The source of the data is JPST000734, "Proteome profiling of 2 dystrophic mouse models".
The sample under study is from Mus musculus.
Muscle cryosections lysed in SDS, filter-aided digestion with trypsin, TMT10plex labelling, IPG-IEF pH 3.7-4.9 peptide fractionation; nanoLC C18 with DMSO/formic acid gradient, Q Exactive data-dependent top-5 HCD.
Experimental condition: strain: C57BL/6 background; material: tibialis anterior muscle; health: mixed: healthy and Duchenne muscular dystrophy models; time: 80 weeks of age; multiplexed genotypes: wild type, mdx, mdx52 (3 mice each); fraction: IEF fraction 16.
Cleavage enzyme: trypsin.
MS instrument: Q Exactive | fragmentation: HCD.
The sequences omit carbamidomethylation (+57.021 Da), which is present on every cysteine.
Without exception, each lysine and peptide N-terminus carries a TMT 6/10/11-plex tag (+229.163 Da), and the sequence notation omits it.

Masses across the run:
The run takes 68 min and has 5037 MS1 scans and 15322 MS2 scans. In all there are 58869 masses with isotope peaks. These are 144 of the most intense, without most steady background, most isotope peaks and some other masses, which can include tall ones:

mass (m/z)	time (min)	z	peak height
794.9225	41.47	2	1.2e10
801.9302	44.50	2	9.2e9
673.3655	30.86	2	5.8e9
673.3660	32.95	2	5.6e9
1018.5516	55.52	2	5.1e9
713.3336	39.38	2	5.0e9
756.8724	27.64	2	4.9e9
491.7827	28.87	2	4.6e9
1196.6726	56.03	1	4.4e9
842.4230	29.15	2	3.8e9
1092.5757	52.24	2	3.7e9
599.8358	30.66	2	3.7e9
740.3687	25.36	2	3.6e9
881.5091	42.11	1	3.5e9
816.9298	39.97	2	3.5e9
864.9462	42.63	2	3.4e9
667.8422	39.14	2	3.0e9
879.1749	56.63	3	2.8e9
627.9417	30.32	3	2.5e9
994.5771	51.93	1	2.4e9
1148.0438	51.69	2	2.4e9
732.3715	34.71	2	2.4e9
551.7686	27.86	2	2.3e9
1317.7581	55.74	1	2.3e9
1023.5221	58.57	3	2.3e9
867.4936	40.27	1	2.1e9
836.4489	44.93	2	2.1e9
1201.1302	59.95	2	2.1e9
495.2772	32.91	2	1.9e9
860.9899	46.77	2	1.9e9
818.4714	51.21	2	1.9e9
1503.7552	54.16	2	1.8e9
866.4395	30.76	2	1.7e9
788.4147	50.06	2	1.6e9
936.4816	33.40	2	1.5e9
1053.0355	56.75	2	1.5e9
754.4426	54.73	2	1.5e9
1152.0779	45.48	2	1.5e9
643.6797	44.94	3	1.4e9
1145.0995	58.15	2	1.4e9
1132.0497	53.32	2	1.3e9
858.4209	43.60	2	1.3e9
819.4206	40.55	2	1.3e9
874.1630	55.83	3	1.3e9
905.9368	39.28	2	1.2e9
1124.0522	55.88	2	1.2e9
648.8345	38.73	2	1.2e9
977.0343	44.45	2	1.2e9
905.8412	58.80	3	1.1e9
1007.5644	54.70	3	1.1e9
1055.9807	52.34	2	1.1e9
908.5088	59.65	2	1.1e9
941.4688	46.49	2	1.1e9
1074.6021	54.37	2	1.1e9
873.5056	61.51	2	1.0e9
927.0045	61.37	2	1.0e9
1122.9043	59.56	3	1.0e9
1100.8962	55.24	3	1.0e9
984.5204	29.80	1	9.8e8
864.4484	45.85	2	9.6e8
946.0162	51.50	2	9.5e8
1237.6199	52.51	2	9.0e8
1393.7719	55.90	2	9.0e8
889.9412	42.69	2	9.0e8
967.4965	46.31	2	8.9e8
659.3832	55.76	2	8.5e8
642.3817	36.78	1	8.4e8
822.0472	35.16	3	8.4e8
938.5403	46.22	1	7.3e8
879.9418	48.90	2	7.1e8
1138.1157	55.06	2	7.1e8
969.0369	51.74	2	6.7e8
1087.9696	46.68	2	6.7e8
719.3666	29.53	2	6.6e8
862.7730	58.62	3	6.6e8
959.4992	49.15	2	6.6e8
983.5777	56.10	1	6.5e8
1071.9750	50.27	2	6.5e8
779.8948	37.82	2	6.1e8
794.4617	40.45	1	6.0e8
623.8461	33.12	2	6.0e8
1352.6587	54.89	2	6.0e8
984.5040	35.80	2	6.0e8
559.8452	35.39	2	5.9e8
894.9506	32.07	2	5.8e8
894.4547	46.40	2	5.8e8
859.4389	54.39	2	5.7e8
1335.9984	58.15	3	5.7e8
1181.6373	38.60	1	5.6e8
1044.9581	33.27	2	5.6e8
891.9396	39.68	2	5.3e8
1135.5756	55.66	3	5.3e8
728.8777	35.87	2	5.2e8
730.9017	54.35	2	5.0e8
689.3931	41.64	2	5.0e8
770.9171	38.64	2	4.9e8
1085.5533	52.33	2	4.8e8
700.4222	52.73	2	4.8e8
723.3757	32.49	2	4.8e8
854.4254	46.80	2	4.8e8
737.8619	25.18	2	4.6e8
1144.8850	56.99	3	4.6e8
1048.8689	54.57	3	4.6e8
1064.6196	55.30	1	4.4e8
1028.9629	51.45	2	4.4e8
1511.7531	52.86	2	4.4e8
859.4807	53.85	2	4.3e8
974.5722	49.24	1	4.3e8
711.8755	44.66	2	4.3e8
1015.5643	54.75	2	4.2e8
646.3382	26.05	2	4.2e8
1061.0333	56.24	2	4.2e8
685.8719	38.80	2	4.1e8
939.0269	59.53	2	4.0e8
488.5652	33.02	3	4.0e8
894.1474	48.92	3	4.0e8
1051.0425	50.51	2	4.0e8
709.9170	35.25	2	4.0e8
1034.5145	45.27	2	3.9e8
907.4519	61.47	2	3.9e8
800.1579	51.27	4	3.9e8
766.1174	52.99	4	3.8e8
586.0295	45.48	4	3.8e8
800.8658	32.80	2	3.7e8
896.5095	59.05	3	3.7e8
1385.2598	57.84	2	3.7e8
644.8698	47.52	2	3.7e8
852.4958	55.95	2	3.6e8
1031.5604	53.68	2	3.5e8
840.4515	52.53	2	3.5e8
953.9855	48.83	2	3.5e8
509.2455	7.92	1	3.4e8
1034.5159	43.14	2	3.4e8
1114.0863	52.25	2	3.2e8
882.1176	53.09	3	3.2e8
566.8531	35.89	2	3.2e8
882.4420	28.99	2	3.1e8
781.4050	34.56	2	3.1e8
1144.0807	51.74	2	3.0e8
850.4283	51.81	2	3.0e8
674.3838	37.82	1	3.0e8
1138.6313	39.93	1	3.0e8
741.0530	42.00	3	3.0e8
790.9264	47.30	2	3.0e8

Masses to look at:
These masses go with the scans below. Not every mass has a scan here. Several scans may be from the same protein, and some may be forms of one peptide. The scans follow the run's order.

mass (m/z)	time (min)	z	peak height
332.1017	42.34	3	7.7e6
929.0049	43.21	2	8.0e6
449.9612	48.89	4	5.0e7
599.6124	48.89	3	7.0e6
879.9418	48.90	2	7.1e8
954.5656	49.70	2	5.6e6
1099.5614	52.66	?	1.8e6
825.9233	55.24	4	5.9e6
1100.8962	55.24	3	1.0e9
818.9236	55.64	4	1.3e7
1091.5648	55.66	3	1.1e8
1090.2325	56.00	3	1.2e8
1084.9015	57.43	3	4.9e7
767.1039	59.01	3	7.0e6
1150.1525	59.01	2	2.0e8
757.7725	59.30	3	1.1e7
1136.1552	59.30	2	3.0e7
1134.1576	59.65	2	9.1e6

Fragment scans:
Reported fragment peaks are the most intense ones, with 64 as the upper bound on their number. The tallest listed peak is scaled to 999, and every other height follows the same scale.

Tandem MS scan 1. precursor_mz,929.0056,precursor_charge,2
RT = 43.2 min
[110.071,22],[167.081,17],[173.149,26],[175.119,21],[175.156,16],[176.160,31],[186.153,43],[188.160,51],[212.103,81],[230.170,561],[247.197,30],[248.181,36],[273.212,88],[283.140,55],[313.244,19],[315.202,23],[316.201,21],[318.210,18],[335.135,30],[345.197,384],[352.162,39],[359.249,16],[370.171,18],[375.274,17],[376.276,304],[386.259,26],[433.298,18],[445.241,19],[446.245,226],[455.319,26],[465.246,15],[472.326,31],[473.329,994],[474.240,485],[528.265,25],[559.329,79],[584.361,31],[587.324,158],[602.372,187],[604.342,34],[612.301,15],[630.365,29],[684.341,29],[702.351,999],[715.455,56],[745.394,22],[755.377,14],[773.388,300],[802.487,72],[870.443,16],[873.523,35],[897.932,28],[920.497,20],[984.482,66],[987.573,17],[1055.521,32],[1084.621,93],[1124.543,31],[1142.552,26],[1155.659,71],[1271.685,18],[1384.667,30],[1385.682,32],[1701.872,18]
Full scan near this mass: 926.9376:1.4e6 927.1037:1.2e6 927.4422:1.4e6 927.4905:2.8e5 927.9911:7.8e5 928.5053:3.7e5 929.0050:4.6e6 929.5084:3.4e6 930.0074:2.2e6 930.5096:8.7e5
Fragment annotation: nothing assigned
Best match: unassigned

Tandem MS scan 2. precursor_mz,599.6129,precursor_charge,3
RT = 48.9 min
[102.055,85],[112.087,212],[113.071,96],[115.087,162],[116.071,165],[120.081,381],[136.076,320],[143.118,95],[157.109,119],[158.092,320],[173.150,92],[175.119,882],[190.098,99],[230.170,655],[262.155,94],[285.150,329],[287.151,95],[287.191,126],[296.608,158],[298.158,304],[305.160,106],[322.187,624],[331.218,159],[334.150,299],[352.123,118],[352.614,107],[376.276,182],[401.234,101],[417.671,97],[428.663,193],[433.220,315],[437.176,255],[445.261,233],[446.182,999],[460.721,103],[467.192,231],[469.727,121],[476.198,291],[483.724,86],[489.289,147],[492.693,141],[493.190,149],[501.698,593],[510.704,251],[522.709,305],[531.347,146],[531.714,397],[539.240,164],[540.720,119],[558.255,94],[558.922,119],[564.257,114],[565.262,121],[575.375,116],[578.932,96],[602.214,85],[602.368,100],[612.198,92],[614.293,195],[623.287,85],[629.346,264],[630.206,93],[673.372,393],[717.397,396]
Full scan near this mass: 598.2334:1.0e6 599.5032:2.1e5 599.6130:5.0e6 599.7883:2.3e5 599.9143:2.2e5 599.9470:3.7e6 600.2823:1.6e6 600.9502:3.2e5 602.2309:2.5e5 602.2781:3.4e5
Fragment annotation: y1 +R at 175.119, y2 +F at 322.187, y4 +YE at 614.293, y7++ +GLE[Cation:Ca] at 476.198, y8++ +E at 540.720, b1 +T at 331.218, b3 +TG at 489.289, b4 +L at 602.368, b5 +D at 717.397, y1-H2O at 157.109, y1-NH3 at 158.092, y2-NH3 at 305.160, y3-H2O at 433.220, y7-H2O++ at 467.192, y8-H2O++ at 531.714, imm. E at 102.055, imm. R-NH3 at 112.087, imm. F at 120.081, imm. Y at 136.076, intact tag at 230.170
Best match: TTGLDEGLEYEFR plus a calcium ion in place of two protons (+37.947 Da), site not determined, 0.90

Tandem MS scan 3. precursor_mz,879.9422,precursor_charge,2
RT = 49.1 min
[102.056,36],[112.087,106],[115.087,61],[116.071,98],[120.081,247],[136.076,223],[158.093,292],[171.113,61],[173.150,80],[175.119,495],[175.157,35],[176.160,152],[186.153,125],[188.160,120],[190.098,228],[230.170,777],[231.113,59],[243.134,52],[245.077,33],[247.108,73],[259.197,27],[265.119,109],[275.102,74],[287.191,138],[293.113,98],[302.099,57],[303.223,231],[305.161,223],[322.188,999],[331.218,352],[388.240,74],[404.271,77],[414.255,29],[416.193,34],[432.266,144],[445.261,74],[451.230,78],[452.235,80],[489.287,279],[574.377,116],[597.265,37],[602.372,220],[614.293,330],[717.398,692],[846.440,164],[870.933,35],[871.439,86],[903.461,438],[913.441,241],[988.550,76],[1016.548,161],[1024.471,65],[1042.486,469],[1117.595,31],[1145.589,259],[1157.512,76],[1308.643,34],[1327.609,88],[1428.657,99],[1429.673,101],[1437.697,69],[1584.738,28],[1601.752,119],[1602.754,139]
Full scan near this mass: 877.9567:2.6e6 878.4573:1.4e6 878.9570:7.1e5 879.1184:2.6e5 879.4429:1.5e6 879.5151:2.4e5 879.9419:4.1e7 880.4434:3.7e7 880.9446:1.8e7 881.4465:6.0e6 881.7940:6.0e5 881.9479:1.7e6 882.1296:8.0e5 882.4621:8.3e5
Relative to scan 2, this peptide measures about 37.95 Da lighter. The peaks in common include scan 2's b1, b3, b4, b5, y1, y2 and y4.
Fragment annotation: y1 +R at 175.119, y2 +F at 322.188, y3 +E at 451.230, y4 +Y at 614.293, y7 +GLE at 913.441, y8 +E at 1042.486, y9 +D at 1157.512, y11 +GL at 1327.609, y12 +T at 1428.657, b1 +T at 331.218, b2 +T at 432.266, b3 +G at 489.287, b4 +L at 602.372, b5 +D at 717.398, b6 +E at 846.440, b7 +G at 903.461, b8 +L at 1016.548, b9 +E at 1145.589, b10 +Y at 1308.643, b11 +E at 1437.697, y1-NH3 at 158.093, y2-NH3 at 305.161, y4-NH3 at 597.265, y8-H2O at 1024.471, b2-H2O at 414.255, a1 at 303.223, a2 at 404.271, a4 at 574.377, a8 at 988.550, a9 at 1117.595, parent-H2O++ at 870.933, int GL at 171.113, int LE at 243.134, int DE at 245.077, int EY-CO at 265.119, int EY-H2O at 275.102, int EY at 293.113, int DEG at 302.099, imm. E at 102.056, imm. R-NH3 at 112.087, imm. F at 120.081, imm. Y at 136.076, intact tag at 230.170
Best match: TTGLDEGLEYEFR, 0.99

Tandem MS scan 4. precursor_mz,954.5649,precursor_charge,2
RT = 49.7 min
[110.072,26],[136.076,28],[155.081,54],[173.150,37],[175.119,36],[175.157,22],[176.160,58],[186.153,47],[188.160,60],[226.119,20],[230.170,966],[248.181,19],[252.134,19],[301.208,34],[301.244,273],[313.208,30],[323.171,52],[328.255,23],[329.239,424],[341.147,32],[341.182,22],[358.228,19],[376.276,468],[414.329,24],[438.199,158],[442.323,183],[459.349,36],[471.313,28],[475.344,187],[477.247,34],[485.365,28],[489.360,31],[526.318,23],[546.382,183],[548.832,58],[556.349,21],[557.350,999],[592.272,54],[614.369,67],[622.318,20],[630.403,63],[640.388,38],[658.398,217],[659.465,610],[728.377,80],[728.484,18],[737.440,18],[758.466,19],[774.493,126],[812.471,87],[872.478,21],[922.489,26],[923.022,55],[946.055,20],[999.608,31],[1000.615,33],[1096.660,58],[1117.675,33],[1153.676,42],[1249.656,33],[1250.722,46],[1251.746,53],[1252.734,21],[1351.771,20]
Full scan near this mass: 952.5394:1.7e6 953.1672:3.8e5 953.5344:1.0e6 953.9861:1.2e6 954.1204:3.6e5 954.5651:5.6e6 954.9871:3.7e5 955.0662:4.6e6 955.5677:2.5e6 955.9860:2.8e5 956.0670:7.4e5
Fragment annotation: y1 +K at 376.276, y2 +V at 475.344, y3 +A at 546.382, y4 +L at 659.465, y5 +N[Deamidated] at 774.493, y7 +PQ at 999.608, y8 +P at 1096.660, y8++ at 548.832, y9 +G at 1153.676, y10 +P at 1250.722, y11 +T at 1351.771, b1 +V at 329.239, b2 +L at 442.323, b3 +D at 557.350, b4 +T at 658.398, b6 +PG at 812.471, b10 at 1249.656, b4-H2O at 640.388, b5-H2O at 737.440, a1 at 301.244, a2 at 414.329, a4 at 630.403, parent-NH3++ at 946.055, int PG at 155.081, int PQ at 226.119, int PGP at 252.134, int PPQ at 323.171, int PQN[Deamidated] at 341.147, int PPQN[Deamidated] at 438.199, int PGPPQ at 477.247, int PGPPQN[Deamidated] at 592.272, int PPQN[Deamidated]LA at 622.318, intact tag at 230.170, y7 isotope at 1000.615
Best match: VLDTPGPPQN[Deamidated]LAVK, 0.99

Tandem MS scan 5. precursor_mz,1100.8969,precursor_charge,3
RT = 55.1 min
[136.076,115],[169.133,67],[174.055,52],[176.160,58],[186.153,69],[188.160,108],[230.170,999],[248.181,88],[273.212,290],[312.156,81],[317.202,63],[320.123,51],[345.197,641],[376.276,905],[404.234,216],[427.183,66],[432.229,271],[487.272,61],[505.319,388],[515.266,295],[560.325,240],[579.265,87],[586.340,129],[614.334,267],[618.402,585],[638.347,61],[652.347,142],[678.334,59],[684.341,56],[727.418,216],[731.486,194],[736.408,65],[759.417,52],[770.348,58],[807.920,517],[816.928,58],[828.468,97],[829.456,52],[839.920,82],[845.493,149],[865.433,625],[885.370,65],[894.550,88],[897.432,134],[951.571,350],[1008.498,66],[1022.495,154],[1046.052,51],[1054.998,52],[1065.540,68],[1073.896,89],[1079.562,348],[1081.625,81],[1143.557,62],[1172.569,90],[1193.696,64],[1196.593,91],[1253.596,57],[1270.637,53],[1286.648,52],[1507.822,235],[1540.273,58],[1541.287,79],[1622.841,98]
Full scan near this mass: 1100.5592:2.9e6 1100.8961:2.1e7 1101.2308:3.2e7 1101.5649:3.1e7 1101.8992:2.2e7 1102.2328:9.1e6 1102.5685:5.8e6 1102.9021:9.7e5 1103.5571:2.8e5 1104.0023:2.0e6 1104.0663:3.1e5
Fragment annotation: y1 +K at 376.276, y2 +E at 505.319, y3 +L at 618.402, y4 +I at 731.486, y5 +Y at 894.550, y6 +G at 951.571, y8 +IE at 1193.696, y12 at 1507.822, y13 +D at 1622.841, b1 +D at 345.197, b2 +S at 432.229, b3 +M[Oxidation] at 579.265, b4 +V at 678.334, b9++ at 684.341, b12++ +PVD at 839.920, b13++ +D at 897.432, y19-NH3++ at 1196.593, b3-CH4SO at 515.266, b4-CH4SO at 614.334, b5-CH4SO at 727.418, b6-CH4SO at 828.468, a1 at 317.202, a2 at 404.234, parent-CH4SO+++ at 1079.562, int PVD at 312.156, int TW[Dioxidation] at 320.123, int PVDD at 427.183, imm. Y at 136.076, intact tag at 230.170
Best match: DSM[Oxidation]VLTW[Dioxidation]TRPVDDGGAEIEGYILEK, 0.80

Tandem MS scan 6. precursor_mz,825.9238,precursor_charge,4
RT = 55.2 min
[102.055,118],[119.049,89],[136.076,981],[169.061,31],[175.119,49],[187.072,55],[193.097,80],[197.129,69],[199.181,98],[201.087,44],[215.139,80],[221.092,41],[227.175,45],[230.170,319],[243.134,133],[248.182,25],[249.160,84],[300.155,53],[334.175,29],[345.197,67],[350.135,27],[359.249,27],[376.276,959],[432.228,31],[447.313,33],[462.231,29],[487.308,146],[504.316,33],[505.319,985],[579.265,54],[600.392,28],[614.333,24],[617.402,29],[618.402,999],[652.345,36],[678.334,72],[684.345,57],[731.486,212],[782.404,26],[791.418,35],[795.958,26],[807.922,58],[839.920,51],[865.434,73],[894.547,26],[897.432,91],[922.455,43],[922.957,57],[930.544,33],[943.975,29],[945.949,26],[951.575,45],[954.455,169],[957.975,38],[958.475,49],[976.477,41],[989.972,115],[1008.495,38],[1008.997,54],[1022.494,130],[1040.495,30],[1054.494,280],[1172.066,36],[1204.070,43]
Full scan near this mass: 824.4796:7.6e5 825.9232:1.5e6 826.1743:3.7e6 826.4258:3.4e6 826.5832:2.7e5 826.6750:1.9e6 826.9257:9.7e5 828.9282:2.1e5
Fragment annotation: y1 +K at 376.276, y2 +E at 505.319, y3 +L at 618.402, y4 +I at 731.486, y5 +Y at 894.547, y6 +G at 951.575, b1 +D at 345.197, b2 +S at 432.228, b3 +M[Oxidation] at 579.265, b4 +V at 678.334, b5 +L at 791.418, b9++ at 684.345, b11++ +PV at 782.404, b12++ +D at 839.920, b13++ +D at 897.432, b15++ +GG at 954.455, b16++ +A at 989.972, b17++ +E at 1054.494, b20++ +IEG at 1204.070, y1-NH3 at 359.249, y2-H2O at 487.308, y3-H2O at 600.392, b4-CH4SO at 614.333, b15-NH3++ at 945.949, int EG-H2O at 169.061, int EG at 187.072, int GY-CO at 193.097, int PV at 197.129, int IL-CO at 199.181, int AE at 201.087, int LT at 215.139, int GY at 221.092, int IL at 227.175, int EI at 243.134, int IEG at 300.155, int GYI at 334.175, int EGY at 350.135, imm. E at 102.055, imm. Y at 136.076, intact tag at 230.170
Best match: DSM[Oxidation]VLTW[Dioxidation]TRPVDDGGAEIEGYILEK, 0.85

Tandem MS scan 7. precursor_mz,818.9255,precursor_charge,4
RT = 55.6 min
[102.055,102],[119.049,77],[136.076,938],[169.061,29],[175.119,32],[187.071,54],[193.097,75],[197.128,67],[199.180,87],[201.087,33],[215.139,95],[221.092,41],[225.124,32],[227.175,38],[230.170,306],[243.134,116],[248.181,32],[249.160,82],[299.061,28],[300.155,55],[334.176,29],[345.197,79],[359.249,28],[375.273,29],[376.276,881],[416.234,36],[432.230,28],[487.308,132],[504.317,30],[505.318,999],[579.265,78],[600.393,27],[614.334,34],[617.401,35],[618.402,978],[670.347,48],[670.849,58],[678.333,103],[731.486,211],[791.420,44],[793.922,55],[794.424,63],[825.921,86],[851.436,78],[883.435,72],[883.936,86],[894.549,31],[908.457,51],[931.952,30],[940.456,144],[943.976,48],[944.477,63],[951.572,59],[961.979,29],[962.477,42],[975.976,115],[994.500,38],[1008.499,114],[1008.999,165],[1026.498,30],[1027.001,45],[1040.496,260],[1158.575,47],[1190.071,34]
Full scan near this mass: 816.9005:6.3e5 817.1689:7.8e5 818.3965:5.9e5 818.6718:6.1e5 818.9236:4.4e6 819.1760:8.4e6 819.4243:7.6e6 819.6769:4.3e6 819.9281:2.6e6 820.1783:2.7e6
Relative to scan 6, this peptide measures about 27.99 Da lighter. Shared peaks include that scan's b4, b5, y1, y2, y3, y4, y5 and y6. Shifted by that mass, divided by the ion's charge: that scan's b9++ to 670.347, b12++ to 825.921, b13++ to 883.435, b15++ to 940.456, b16++ to 975.976.
Fragment annotation: y1 +K at 376.276, y2 +E at 505.318, y3 +L at 618.402, y4 +I at 731.486, y5 +Y at 894.549, y6 +G at 951.572, b1 +D at 345.197, b2 +S at 432.230, b3 +M[Oxidation] at 579.265, b4 +V at 678.333, b5 +L at 791.420, b9++ at 670.347, b12++ +PVD at 825.921, b13++ +D at 883.435, b15++ +GG at 940.456, b16++ +A at 975.976, b17++ +E at 1040.496, b20++ +IEG at 1190.071, y1-NH3 at 359.249, y2-H2O at 487.308, y3-H2O at 600.393, b4-CH4SO at 614.334, b15-NH3++ at 931.952, int EG-H2O at 169.061, int EG at 187.071, int GY-CO at 193.097, int PV at 197.128, int IL-CO at 199.180, int AE at 201.087, int LT at 215.139, int GY at 221.092, int EI-H2O at 225.124, int IL at 227.175, int EI at 243.134, int IEG at 300.155, int GYI at 334.176, imm. E at 102.055, imm. Y at 136.076, intact tag at 230.170, b9++ isotope at 670.849, b13++ isotope at 883.936
Best match: DSM[Oxidation]VLTW[Trp->Kynurenin]TRPVDDGGAEIEGYILEK, 0.85

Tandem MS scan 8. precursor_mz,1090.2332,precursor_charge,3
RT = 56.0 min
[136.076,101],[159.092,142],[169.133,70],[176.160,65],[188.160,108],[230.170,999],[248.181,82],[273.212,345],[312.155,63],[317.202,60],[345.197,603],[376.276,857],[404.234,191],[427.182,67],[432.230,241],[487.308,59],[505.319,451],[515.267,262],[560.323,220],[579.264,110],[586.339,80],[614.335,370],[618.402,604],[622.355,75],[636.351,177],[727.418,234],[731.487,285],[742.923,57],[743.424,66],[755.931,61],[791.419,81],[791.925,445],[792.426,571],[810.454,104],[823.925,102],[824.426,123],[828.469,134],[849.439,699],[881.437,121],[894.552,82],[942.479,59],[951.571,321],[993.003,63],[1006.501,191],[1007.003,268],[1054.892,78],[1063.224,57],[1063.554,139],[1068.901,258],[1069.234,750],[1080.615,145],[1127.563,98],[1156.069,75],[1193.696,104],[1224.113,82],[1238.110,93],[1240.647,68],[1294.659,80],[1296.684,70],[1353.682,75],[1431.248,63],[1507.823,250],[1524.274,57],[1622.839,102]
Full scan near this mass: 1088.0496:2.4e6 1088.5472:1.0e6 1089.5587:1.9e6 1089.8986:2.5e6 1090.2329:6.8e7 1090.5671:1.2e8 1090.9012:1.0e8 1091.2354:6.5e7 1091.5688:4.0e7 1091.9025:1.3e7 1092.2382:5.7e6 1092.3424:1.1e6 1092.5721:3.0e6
Relative to scan 7, this peptide measures about 4.00 Da lighter. The peaks in common include scan 7's b3, b5, y1, y2, y3, y4, y5 and y6. Shifted by that mass, divided by the ion's charge: that scan's b12++ to 823.925, b13++ to 881.437.
Fragment annotation: y1 +K at 376.276, y2 +E at 505.319, y3 +L at 618.402, y4 +I at 731.487, y5 +Y at 894.552, y6 +G at 951.571, y7 +E at 1080.615, y8 +I at 1193.696, y12 at 1507.823, y13 +D at 1622.839, b1 +D at 345.197, b2 +S at 432.230, b3 +M[Oxidation] at 579.264, b5 +VL at 791.419, b12++ at 823.925, b13++ +D at 881.437, y2-H2O at 487.308, b3-CH4SO at 515.267, b4-CH4SO at 614.335, b5-CH4SO at 727.418, b6-CH4SO at 828.469, a1 at 317.202, a2 at 404.234, parent-CH4SO+++ at 1068.901, int PVD at 312.155, int PVDD at 427.182, imm. Y at 136.076, imm. W at 159.092, intact tag at 230.170, b12++ isotope at 824.426, parent-CH4SO+++ isotope at 1069.234
Best match: DSM[Oxidation]VLTWTRPVDDGGAEIEGYILEK, 0.99

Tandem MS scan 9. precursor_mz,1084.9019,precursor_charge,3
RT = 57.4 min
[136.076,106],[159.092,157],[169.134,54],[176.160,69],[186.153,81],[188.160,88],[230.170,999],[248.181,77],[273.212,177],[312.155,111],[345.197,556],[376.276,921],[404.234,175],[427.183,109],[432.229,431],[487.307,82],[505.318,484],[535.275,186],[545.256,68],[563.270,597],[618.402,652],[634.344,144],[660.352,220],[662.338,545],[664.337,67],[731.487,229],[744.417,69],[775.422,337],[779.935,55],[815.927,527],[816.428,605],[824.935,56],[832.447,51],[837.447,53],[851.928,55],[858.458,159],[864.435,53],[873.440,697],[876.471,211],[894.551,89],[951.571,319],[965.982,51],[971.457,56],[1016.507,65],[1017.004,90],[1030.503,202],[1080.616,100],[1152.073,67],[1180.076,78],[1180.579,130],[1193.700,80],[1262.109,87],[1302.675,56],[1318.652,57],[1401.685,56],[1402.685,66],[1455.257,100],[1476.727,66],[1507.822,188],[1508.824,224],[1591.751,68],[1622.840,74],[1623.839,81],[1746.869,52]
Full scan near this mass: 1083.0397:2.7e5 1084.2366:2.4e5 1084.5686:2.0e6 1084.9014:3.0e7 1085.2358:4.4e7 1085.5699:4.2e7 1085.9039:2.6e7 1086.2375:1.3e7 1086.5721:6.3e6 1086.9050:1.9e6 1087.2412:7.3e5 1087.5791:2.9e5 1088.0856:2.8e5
Compared with scan 8, this peptide measures about 15.99 Da lighter. Shared peaks include scan 8's y3, y4, y5, y6, y7, y8, y12 and y13. Shifted by that mass, divided by the ion's charge: scan 8's b3 to 563.270, b5 to 775.422, b12++ to 815.927, b13++ to 873.440.
Fragment annotation: y1 +K at 376.276, y2 +E at 505.318, y3 +L at 618.402, y4 +I at 731.487, y5 +Y at 894.551, y6 +G at 951.571, y7 +E at 1080.616, y8 +I at 1193.700, y12 at 1507.822, y13 +D at 1622.840, b1 +D at 345.197, b2 +S at 432.229, b3 +M at 563.270, b4 +V at 662.338, b5 +L at 775.422, b6 +T at 876.471, b9++ +WTR at 660.352, b12++ +PVD at 815.927, b13++ +D at 873.440, b16++ +GGA at 965.982, b17++ +E at 1030.503, b20++ +IEG at 1180.076, y2-H2O at 487.307, b3-H2O at 545.256, b6-H2O at 858.458, b9-NH3 at 1302.675, b13-H2O++ at 864.435, a2 at 404.234, a3 at 535.275, a4 at 634.344, int PVD at 312.155, int PVDD at 427.183, imm. Y at 136.076, imm. W at 159.092, intact tag at 230.170, b12++ isotope at 816.428, b20++ isotope at 1180.579, y12 isotope at 1508.824, y13 isotope at 1623.839
Best match: DSMVLTWTRPVDDGGAEIEGYILEK, 0.99

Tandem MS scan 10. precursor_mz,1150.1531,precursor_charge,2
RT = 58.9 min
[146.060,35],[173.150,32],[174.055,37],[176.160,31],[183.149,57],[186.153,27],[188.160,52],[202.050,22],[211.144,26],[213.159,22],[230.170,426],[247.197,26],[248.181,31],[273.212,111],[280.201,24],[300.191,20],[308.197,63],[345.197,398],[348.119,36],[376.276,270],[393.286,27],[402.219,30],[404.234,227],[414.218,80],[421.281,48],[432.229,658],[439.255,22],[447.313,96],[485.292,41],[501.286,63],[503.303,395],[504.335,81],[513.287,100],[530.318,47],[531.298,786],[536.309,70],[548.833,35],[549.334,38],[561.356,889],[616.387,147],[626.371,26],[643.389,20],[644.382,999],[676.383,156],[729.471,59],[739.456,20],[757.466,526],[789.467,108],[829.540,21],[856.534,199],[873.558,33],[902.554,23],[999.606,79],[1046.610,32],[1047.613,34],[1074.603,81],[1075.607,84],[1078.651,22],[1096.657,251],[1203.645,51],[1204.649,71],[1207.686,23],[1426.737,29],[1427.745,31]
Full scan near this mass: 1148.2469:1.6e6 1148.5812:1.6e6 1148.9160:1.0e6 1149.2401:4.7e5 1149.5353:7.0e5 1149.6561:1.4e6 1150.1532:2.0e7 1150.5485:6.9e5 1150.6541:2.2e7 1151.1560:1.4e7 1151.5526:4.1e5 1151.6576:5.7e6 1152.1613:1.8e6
Fragment annotation: y1 +K at 376.276, y2 +A at 447.313, y3 +G at 504.335, y4 +G at 561.356, y5 +D at 676.383, y6 +I at 789.467, y7 +I at 902.554, y8 +P at 999.606, y9 +P at 1096.657, y9++ at 548.833, b1 +D at 345.197, b2 +S at 432.229, b3 +V at 531.298, b4 +L at 644.382, b5 +L at 757.466, b6 +V at 856.534, b7 +W[Dioxidation] at 1074.603, b8 +E at 1203.645, y9-H2O at 1078.651, y10-H2O at 1207.686, y11-NH3 at 1426.737, b2-H2O at 414.218, b3-H2O at 513.287, b4-H2O at 626.371, b5-H2O at 739.456, a2 at 404.234, a3 at 503.303, a4 at 616.387, a5 at 729.471, a7 at 1046.610, int PI-CO at 183.149, int PI at 211.144, int VL at 213.159, int SVL at 300.191, int PPI at 308.197, int W[Dioxidation]E at 348.119, int PPII at 421.281, int PIID at 439.255, int PPIID at 536.309, intact tag at 230.170, y9++ isotope at 549.334, a7 isotope at 1047.613, b7 isotope at 1075.607, b8 isotope at 1204.649, y11-NH3 isotope at 1427.745
Best match: DSVLLVW[Dioxidation]EPPIIDGGAK, 0.90

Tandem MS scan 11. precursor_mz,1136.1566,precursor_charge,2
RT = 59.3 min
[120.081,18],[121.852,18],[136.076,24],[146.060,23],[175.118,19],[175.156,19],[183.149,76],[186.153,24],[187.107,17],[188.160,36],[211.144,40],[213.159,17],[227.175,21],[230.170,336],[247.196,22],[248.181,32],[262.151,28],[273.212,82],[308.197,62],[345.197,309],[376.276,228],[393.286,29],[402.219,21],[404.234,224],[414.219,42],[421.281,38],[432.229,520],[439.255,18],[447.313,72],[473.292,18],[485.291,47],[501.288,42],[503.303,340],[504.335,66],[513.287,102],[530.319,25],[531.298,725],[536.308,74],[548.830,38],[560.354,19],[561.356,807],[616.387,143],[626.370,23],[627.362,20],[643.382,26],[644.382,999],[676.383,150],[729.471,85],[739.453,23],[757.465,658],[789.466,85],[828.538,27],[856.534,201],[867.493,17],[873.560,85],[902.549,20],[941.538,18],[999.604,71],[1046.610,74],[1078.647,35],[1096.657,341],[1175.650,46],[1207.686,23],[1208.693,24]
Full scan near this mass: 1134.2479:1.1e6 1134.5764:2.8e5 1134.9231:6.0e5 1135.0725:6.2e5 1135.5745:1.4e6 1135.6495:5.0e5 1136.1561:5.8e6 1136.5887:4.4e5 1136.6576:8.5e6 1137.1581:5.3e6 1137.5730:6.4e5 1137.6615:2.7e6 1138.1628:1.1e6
Compared with scan 10, this peptide measures about 27.99 Da lighter. Recurring here: scan 10's y3, y4, y5, y6, y7, y8, y9 and y9++. Moved by the same mass: that scan's b7 to 1046.610, b8 to 1175.650.
Fragment annotation: y1 +K at 376.276, y2 +A at 447.313, y3 +G at 504.335, y4 +G at 561.356, y5 +D at 676.383, y6 +I at 789.466, y7 +I at 902.549, y8 +P at 999.604, y9 +P at 1096.657, y9++ at 548.830, b1 +D at 345.197, b2 +S at 432.229, b3 +V at 531.298, b4 +L at 644.382, b5 +L at 757.465, b6 +V at 856.534, b7 +W[Trp->Kynurenin] at 1046.610, b8 +E at 1175.650, y9-H2O at 1078.647, y10-H2O at 1207.686, b2-H2O at 414.219, b3-H2O at 513.287, b4-H2O at 626.370, b5-H2O at 739.453, a2 at 404.234, a3 at 503.303, a4 at 616.387, a5 at 729.471, a6 at 828.538, int PI-CO at 183.149, int SV at 187.107, int PI at 211.144, int VL at 213.159, int LL at 227.175, int PPI at 308.197, int PPII at 421.281, int PIID at 439.255, int PPIID at 536.308, intact tag at 230.170, y10-H2O isotope at 1208.693
Best match: DSVLLVW[Trp->Kynurenin]EPPIIDGGAK, 0.90

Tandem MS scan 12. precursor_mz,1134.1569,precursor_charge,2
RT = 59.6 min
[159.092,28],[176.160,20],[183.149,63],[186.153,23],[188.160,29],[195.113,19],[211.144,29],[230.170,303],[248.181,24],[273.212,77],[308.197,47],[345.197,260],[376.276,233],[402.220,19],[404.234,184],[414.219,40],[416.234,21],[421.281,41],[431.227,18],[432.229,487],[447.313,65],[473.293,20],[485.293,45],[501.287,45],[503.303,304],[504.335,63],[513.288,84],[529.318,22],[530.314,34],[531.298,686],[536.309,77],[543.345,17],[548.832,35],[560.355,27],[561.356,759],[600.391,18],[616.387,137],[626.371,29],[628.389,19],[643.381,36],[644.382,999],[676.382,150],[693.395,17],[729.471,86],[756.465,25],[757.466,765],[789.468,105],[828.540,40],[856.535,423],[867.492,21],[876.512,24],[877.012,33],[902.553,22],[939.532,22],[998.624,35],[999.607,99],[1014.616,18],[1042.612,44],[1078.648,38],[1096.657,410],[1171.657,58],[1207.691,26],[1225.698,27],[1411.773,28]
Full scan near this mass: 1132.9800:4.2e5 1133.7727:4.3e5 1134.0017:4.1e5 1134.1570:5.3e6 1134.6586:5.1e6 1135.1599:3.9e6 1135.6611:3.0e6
Against scan 11, this peptide measures about 4.00 Da lighter. Recurring here: scan 11's y3, y4, y5, y6, y7, y8, y9 and y9++. Shifted by that mass: that scan's b7 to 1042.612, b8 to 1171.657.
Fragment annotation: y1 +K at 376.276, y2 +A at 447.313, y3 +G at 504.335, y4 +G at 561.356, y5 +D at 676.382, y6 +I at 789.468, y7 +I at 902.553, y8 +P at 999.607, y9 +P at 1096.657, y9++ at 548.832, y10 +E at 1225.698, y11 +W at 1411.773, b1 +D at 345.197, b2 +S at 432.229, b3 +V at 531.298, b4 +L at 644.382, b5 +L at 757.466, b6 +V at 856.535, b7 +W at 1042.612, b8 +E at 1171.657, y4-H2O at 543.345, y9-H2O at 1078.648, y10-H2O at 1207.691, b2-H2O at 414.219, b3-H2O at 513.288, b4-H2O at 626.371, a2 at 404.234, a3 at 503.303, a4 at 616.387, a5 at 729.471, a6 at 828.540, a7 at 1014.616, int PI-CO at 183.149, int PP at 195.113, int PI at 211.144, int PPI at 308.197, int PPII at 421.281, int PPIID at 536.309, imm. W at 159.092, intact tag at 230.170
Best match: DSVLLVWEPPIIDGGAK, 0.99

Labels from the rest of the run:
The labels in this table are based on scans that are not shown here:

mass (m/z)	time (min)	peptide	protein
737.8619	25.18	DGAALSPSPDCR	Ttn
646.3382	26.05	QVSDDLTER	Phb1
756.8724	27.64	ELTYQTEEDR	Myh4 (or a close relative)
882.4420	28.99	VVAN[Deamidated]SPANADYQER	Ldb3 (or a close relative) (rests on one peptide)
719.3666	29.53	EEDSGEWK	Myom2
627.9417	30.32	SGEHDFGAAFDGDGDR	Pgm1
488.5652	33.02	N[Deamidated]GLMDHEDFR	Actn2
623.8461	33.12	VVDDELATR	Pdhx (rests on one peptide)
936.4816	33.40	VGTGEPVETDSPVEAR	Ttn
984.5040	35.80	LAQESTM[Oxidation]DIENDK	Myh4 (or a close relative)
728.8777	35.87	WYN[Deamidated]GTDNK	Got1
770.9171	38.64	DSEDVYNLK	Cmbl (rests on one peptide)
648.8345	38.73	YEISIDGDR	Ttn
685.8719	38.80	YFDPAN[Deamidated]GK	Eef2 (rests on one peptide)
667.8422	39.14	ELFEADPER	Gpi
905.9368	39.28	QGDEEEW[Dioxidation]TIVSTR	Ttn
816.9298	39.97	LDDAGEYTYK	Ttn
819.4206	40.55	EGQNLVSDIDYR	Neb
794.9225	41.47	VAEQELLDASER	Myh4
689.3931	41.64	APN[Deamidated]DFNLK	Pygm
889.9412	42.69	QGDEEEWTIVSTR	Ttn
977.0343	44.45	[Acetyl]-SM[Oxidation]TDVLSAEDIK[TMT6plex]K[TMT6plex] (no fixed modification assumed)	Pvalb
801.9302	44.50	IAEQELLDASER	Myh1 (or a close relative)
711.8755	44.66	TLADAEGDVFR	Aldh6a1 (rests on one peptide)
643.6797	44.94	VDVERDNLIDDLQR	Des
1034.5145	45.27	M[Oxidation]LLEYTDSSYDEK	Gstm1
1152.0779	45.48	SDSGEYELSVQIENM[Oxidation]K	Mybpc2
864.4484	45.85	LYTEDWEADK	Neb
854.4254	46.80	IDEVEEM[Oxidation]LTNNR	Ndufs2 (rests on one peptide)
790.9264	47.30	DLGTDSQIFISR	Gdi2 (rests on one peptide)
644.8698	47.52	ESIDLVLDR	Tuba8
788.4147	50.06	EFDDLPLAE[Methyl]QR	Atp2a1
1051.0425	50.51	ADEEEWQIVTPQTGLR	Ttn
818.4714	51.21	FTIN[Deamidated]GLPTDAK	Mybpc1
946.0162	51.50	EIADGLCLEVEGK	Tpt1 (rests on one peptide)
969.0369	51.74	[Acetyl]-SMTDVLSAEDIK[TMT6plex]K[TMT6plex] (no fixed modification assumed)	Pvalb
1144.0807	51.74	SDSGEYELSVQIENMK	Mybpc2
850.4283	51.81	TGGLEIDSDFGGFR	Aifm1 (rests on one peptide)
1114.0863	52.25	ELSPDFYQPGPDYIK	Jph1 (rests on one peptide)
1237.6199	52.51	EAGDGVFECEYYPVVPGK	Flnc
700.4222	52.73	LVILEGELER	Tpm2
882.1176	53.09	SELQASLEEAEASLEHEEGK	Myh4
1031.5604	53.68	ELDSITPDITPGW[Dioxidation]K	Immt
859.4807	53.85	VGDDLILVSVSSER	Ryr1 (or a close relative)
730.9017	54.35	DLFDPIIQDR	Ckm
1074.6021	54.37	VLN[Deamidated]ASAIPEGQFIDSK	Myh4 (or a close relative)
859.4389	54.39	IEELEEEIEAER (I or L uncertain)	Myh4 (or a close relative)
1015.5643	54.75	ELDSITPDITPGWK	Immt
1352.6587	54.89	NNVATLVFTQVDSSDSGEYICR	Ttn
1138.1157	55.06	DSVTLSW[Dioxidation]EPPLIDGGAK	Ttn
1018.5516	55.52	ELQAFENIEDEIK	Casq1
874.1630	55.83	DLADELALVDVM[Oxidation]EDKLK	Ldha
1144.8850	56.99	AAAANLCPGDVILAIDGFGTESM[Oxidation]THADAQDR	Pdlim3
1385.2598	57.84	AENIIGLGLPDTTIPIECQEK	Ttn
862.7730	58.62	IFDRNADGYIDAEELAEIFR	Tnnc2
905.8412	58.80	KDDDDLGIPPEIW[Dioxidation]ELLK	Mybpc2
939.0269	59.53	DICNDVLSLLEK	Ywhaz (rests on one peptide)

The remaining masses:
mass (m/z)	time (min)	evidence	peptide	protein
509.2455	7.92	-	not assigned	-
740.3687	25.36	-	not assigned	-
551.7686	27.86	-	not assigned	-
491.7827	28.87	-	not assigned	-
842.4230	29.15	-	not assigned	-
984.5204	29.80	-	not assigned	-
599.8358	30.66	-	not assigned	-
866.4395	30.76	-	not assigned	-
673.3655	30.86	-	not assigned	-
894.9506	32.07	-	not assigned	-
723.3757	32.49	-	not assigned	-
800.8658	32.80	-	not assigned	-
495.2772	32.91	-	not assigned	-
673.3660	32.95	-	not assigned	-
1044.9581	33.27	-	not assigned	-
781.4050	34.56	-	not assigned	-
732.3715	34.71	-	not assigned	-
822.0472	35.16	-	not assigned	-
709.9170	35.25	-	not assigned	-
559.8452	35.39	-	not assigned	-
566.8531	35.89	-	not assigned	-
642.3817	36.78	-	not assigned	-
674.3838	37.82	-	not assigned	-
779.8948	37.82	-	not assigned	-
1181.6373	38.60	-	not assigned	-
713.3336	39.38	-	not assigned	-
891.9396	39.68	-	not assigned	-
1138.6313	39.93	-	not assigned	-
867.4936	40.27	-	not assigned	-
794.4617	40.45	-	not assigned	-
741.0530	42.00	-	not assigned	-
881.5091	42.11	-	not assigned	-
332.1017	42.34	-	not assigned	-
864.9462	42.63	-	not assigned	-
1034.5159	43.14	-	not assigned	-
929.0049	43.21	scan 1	not assigned	-
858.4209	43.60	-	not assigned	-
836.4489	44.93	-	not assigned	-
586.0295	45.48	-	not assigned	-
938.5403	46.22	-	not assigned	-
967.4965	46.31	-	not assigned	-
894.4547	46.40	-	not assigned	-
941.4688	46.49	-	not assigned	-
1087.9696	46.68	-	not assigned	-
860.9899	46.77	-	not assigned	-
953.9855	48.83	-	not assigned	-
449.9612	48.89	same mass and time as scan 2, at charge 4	TTGLDEGLEYEFR + a calcium ion in place of two protons (+37.947 Da) (site open)	Ttn
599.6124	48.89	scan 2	TTGLDEGLEYEFR with a calcium ion in place of two protons (+37.947 Da); the site is not settled	Ttn
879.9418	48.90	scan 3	TTGLDEGLEYEFR	Ttn
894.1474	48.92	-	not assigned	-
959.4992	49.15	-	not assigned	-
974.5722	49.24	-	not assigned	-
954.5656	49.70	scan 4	VLDTPGPPQN[Deamidated]LAVK	Ttn
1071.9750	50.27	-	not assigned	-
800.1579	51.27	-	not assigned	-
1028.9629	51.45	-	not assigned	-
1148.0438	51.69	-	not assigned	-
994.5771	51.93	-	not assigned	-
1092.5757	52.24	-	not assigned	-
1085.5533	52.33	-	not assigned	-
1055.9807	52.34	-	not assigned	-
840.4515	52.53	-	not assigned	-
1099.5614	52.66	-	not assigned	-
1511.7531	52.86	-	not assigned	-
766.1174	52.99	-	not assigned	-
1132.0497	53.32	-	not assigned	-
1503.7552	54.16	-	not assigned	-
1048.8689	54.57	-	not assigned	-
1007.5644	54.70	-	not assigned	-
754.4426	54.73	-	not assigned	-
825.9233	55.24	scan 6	DSM[Oxidation]VLTW[Dioxidation]TRPVDDGGAEIEGYILEK	Ttn
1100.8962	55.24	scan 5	DSM[Oxidation]VLTW[Dioxidation]TRPVDDGGAEIEGYILEK (uncertain)	Ttn, if the peptide is right
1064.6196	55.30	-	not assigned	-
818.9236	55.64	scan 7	DSM[Oxidation]VLTW[Trp->Kynurenin]TRPVDDGGAEIEGYILEK	Ttn
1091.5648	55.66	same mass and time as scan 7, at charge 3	DSM[Oxidation]VLTW[Trp->Kynurenin]TRPVDDGGAEIEGYILEK	Ttn
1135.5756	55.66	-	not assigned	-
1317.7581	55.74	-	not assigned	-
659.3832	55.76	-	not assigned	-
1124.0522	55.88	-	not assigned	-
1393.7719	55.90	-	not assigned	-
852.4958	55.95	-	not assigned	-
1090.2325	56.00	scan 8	DSM[Oxidation]VLTWTRPVDDGGAEIEGYILEK	Ttn
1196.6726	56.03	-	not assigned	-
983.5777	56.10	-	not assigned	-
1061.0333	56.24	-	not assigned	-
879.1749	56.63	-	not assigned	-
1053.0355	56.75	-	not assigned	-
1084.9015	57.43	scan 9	DSMVLTWTRPVDDGGAEIEGYILEK	Ttn
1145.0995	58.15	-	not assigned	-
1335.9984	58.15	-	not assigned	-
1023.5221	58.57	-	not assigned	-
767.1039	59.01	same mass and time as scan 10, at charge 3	DSVLLVW[Dioxidation]EPPIIDGGAK	Ttn
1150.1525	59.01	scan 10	DSVLLVW[Dioxidation]EPPIIDGGAK	Ttn
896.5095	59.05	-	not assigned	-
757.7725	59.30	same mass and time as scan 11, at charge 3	DSVLLVW[Trp->Kynurenin]EPPIIDGGAK	Ttn
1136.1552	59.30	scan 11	DSVLLVW[Trp->Kynurenin]EPPIIDGGAK	Ttn
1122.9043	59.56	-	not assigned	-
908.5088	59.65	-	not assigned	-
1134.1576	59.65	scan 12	DSVLLVWEPPIIDGGAK	Ttn
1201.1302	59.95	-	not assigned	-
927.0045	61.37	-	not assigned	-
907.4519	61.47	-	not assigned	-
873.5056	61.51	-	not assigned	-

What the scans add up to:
- Scans 2, 3, 4, 6, 7, 8, 9, 10, 11 and 12: 4 peptides of Titin (Ttn, A2ASS6). These scans cover residues 25901-25914, 25919-25935, 26355-26367 and 26705-26729 of its 35213 residues. Scan 5 may belong here too.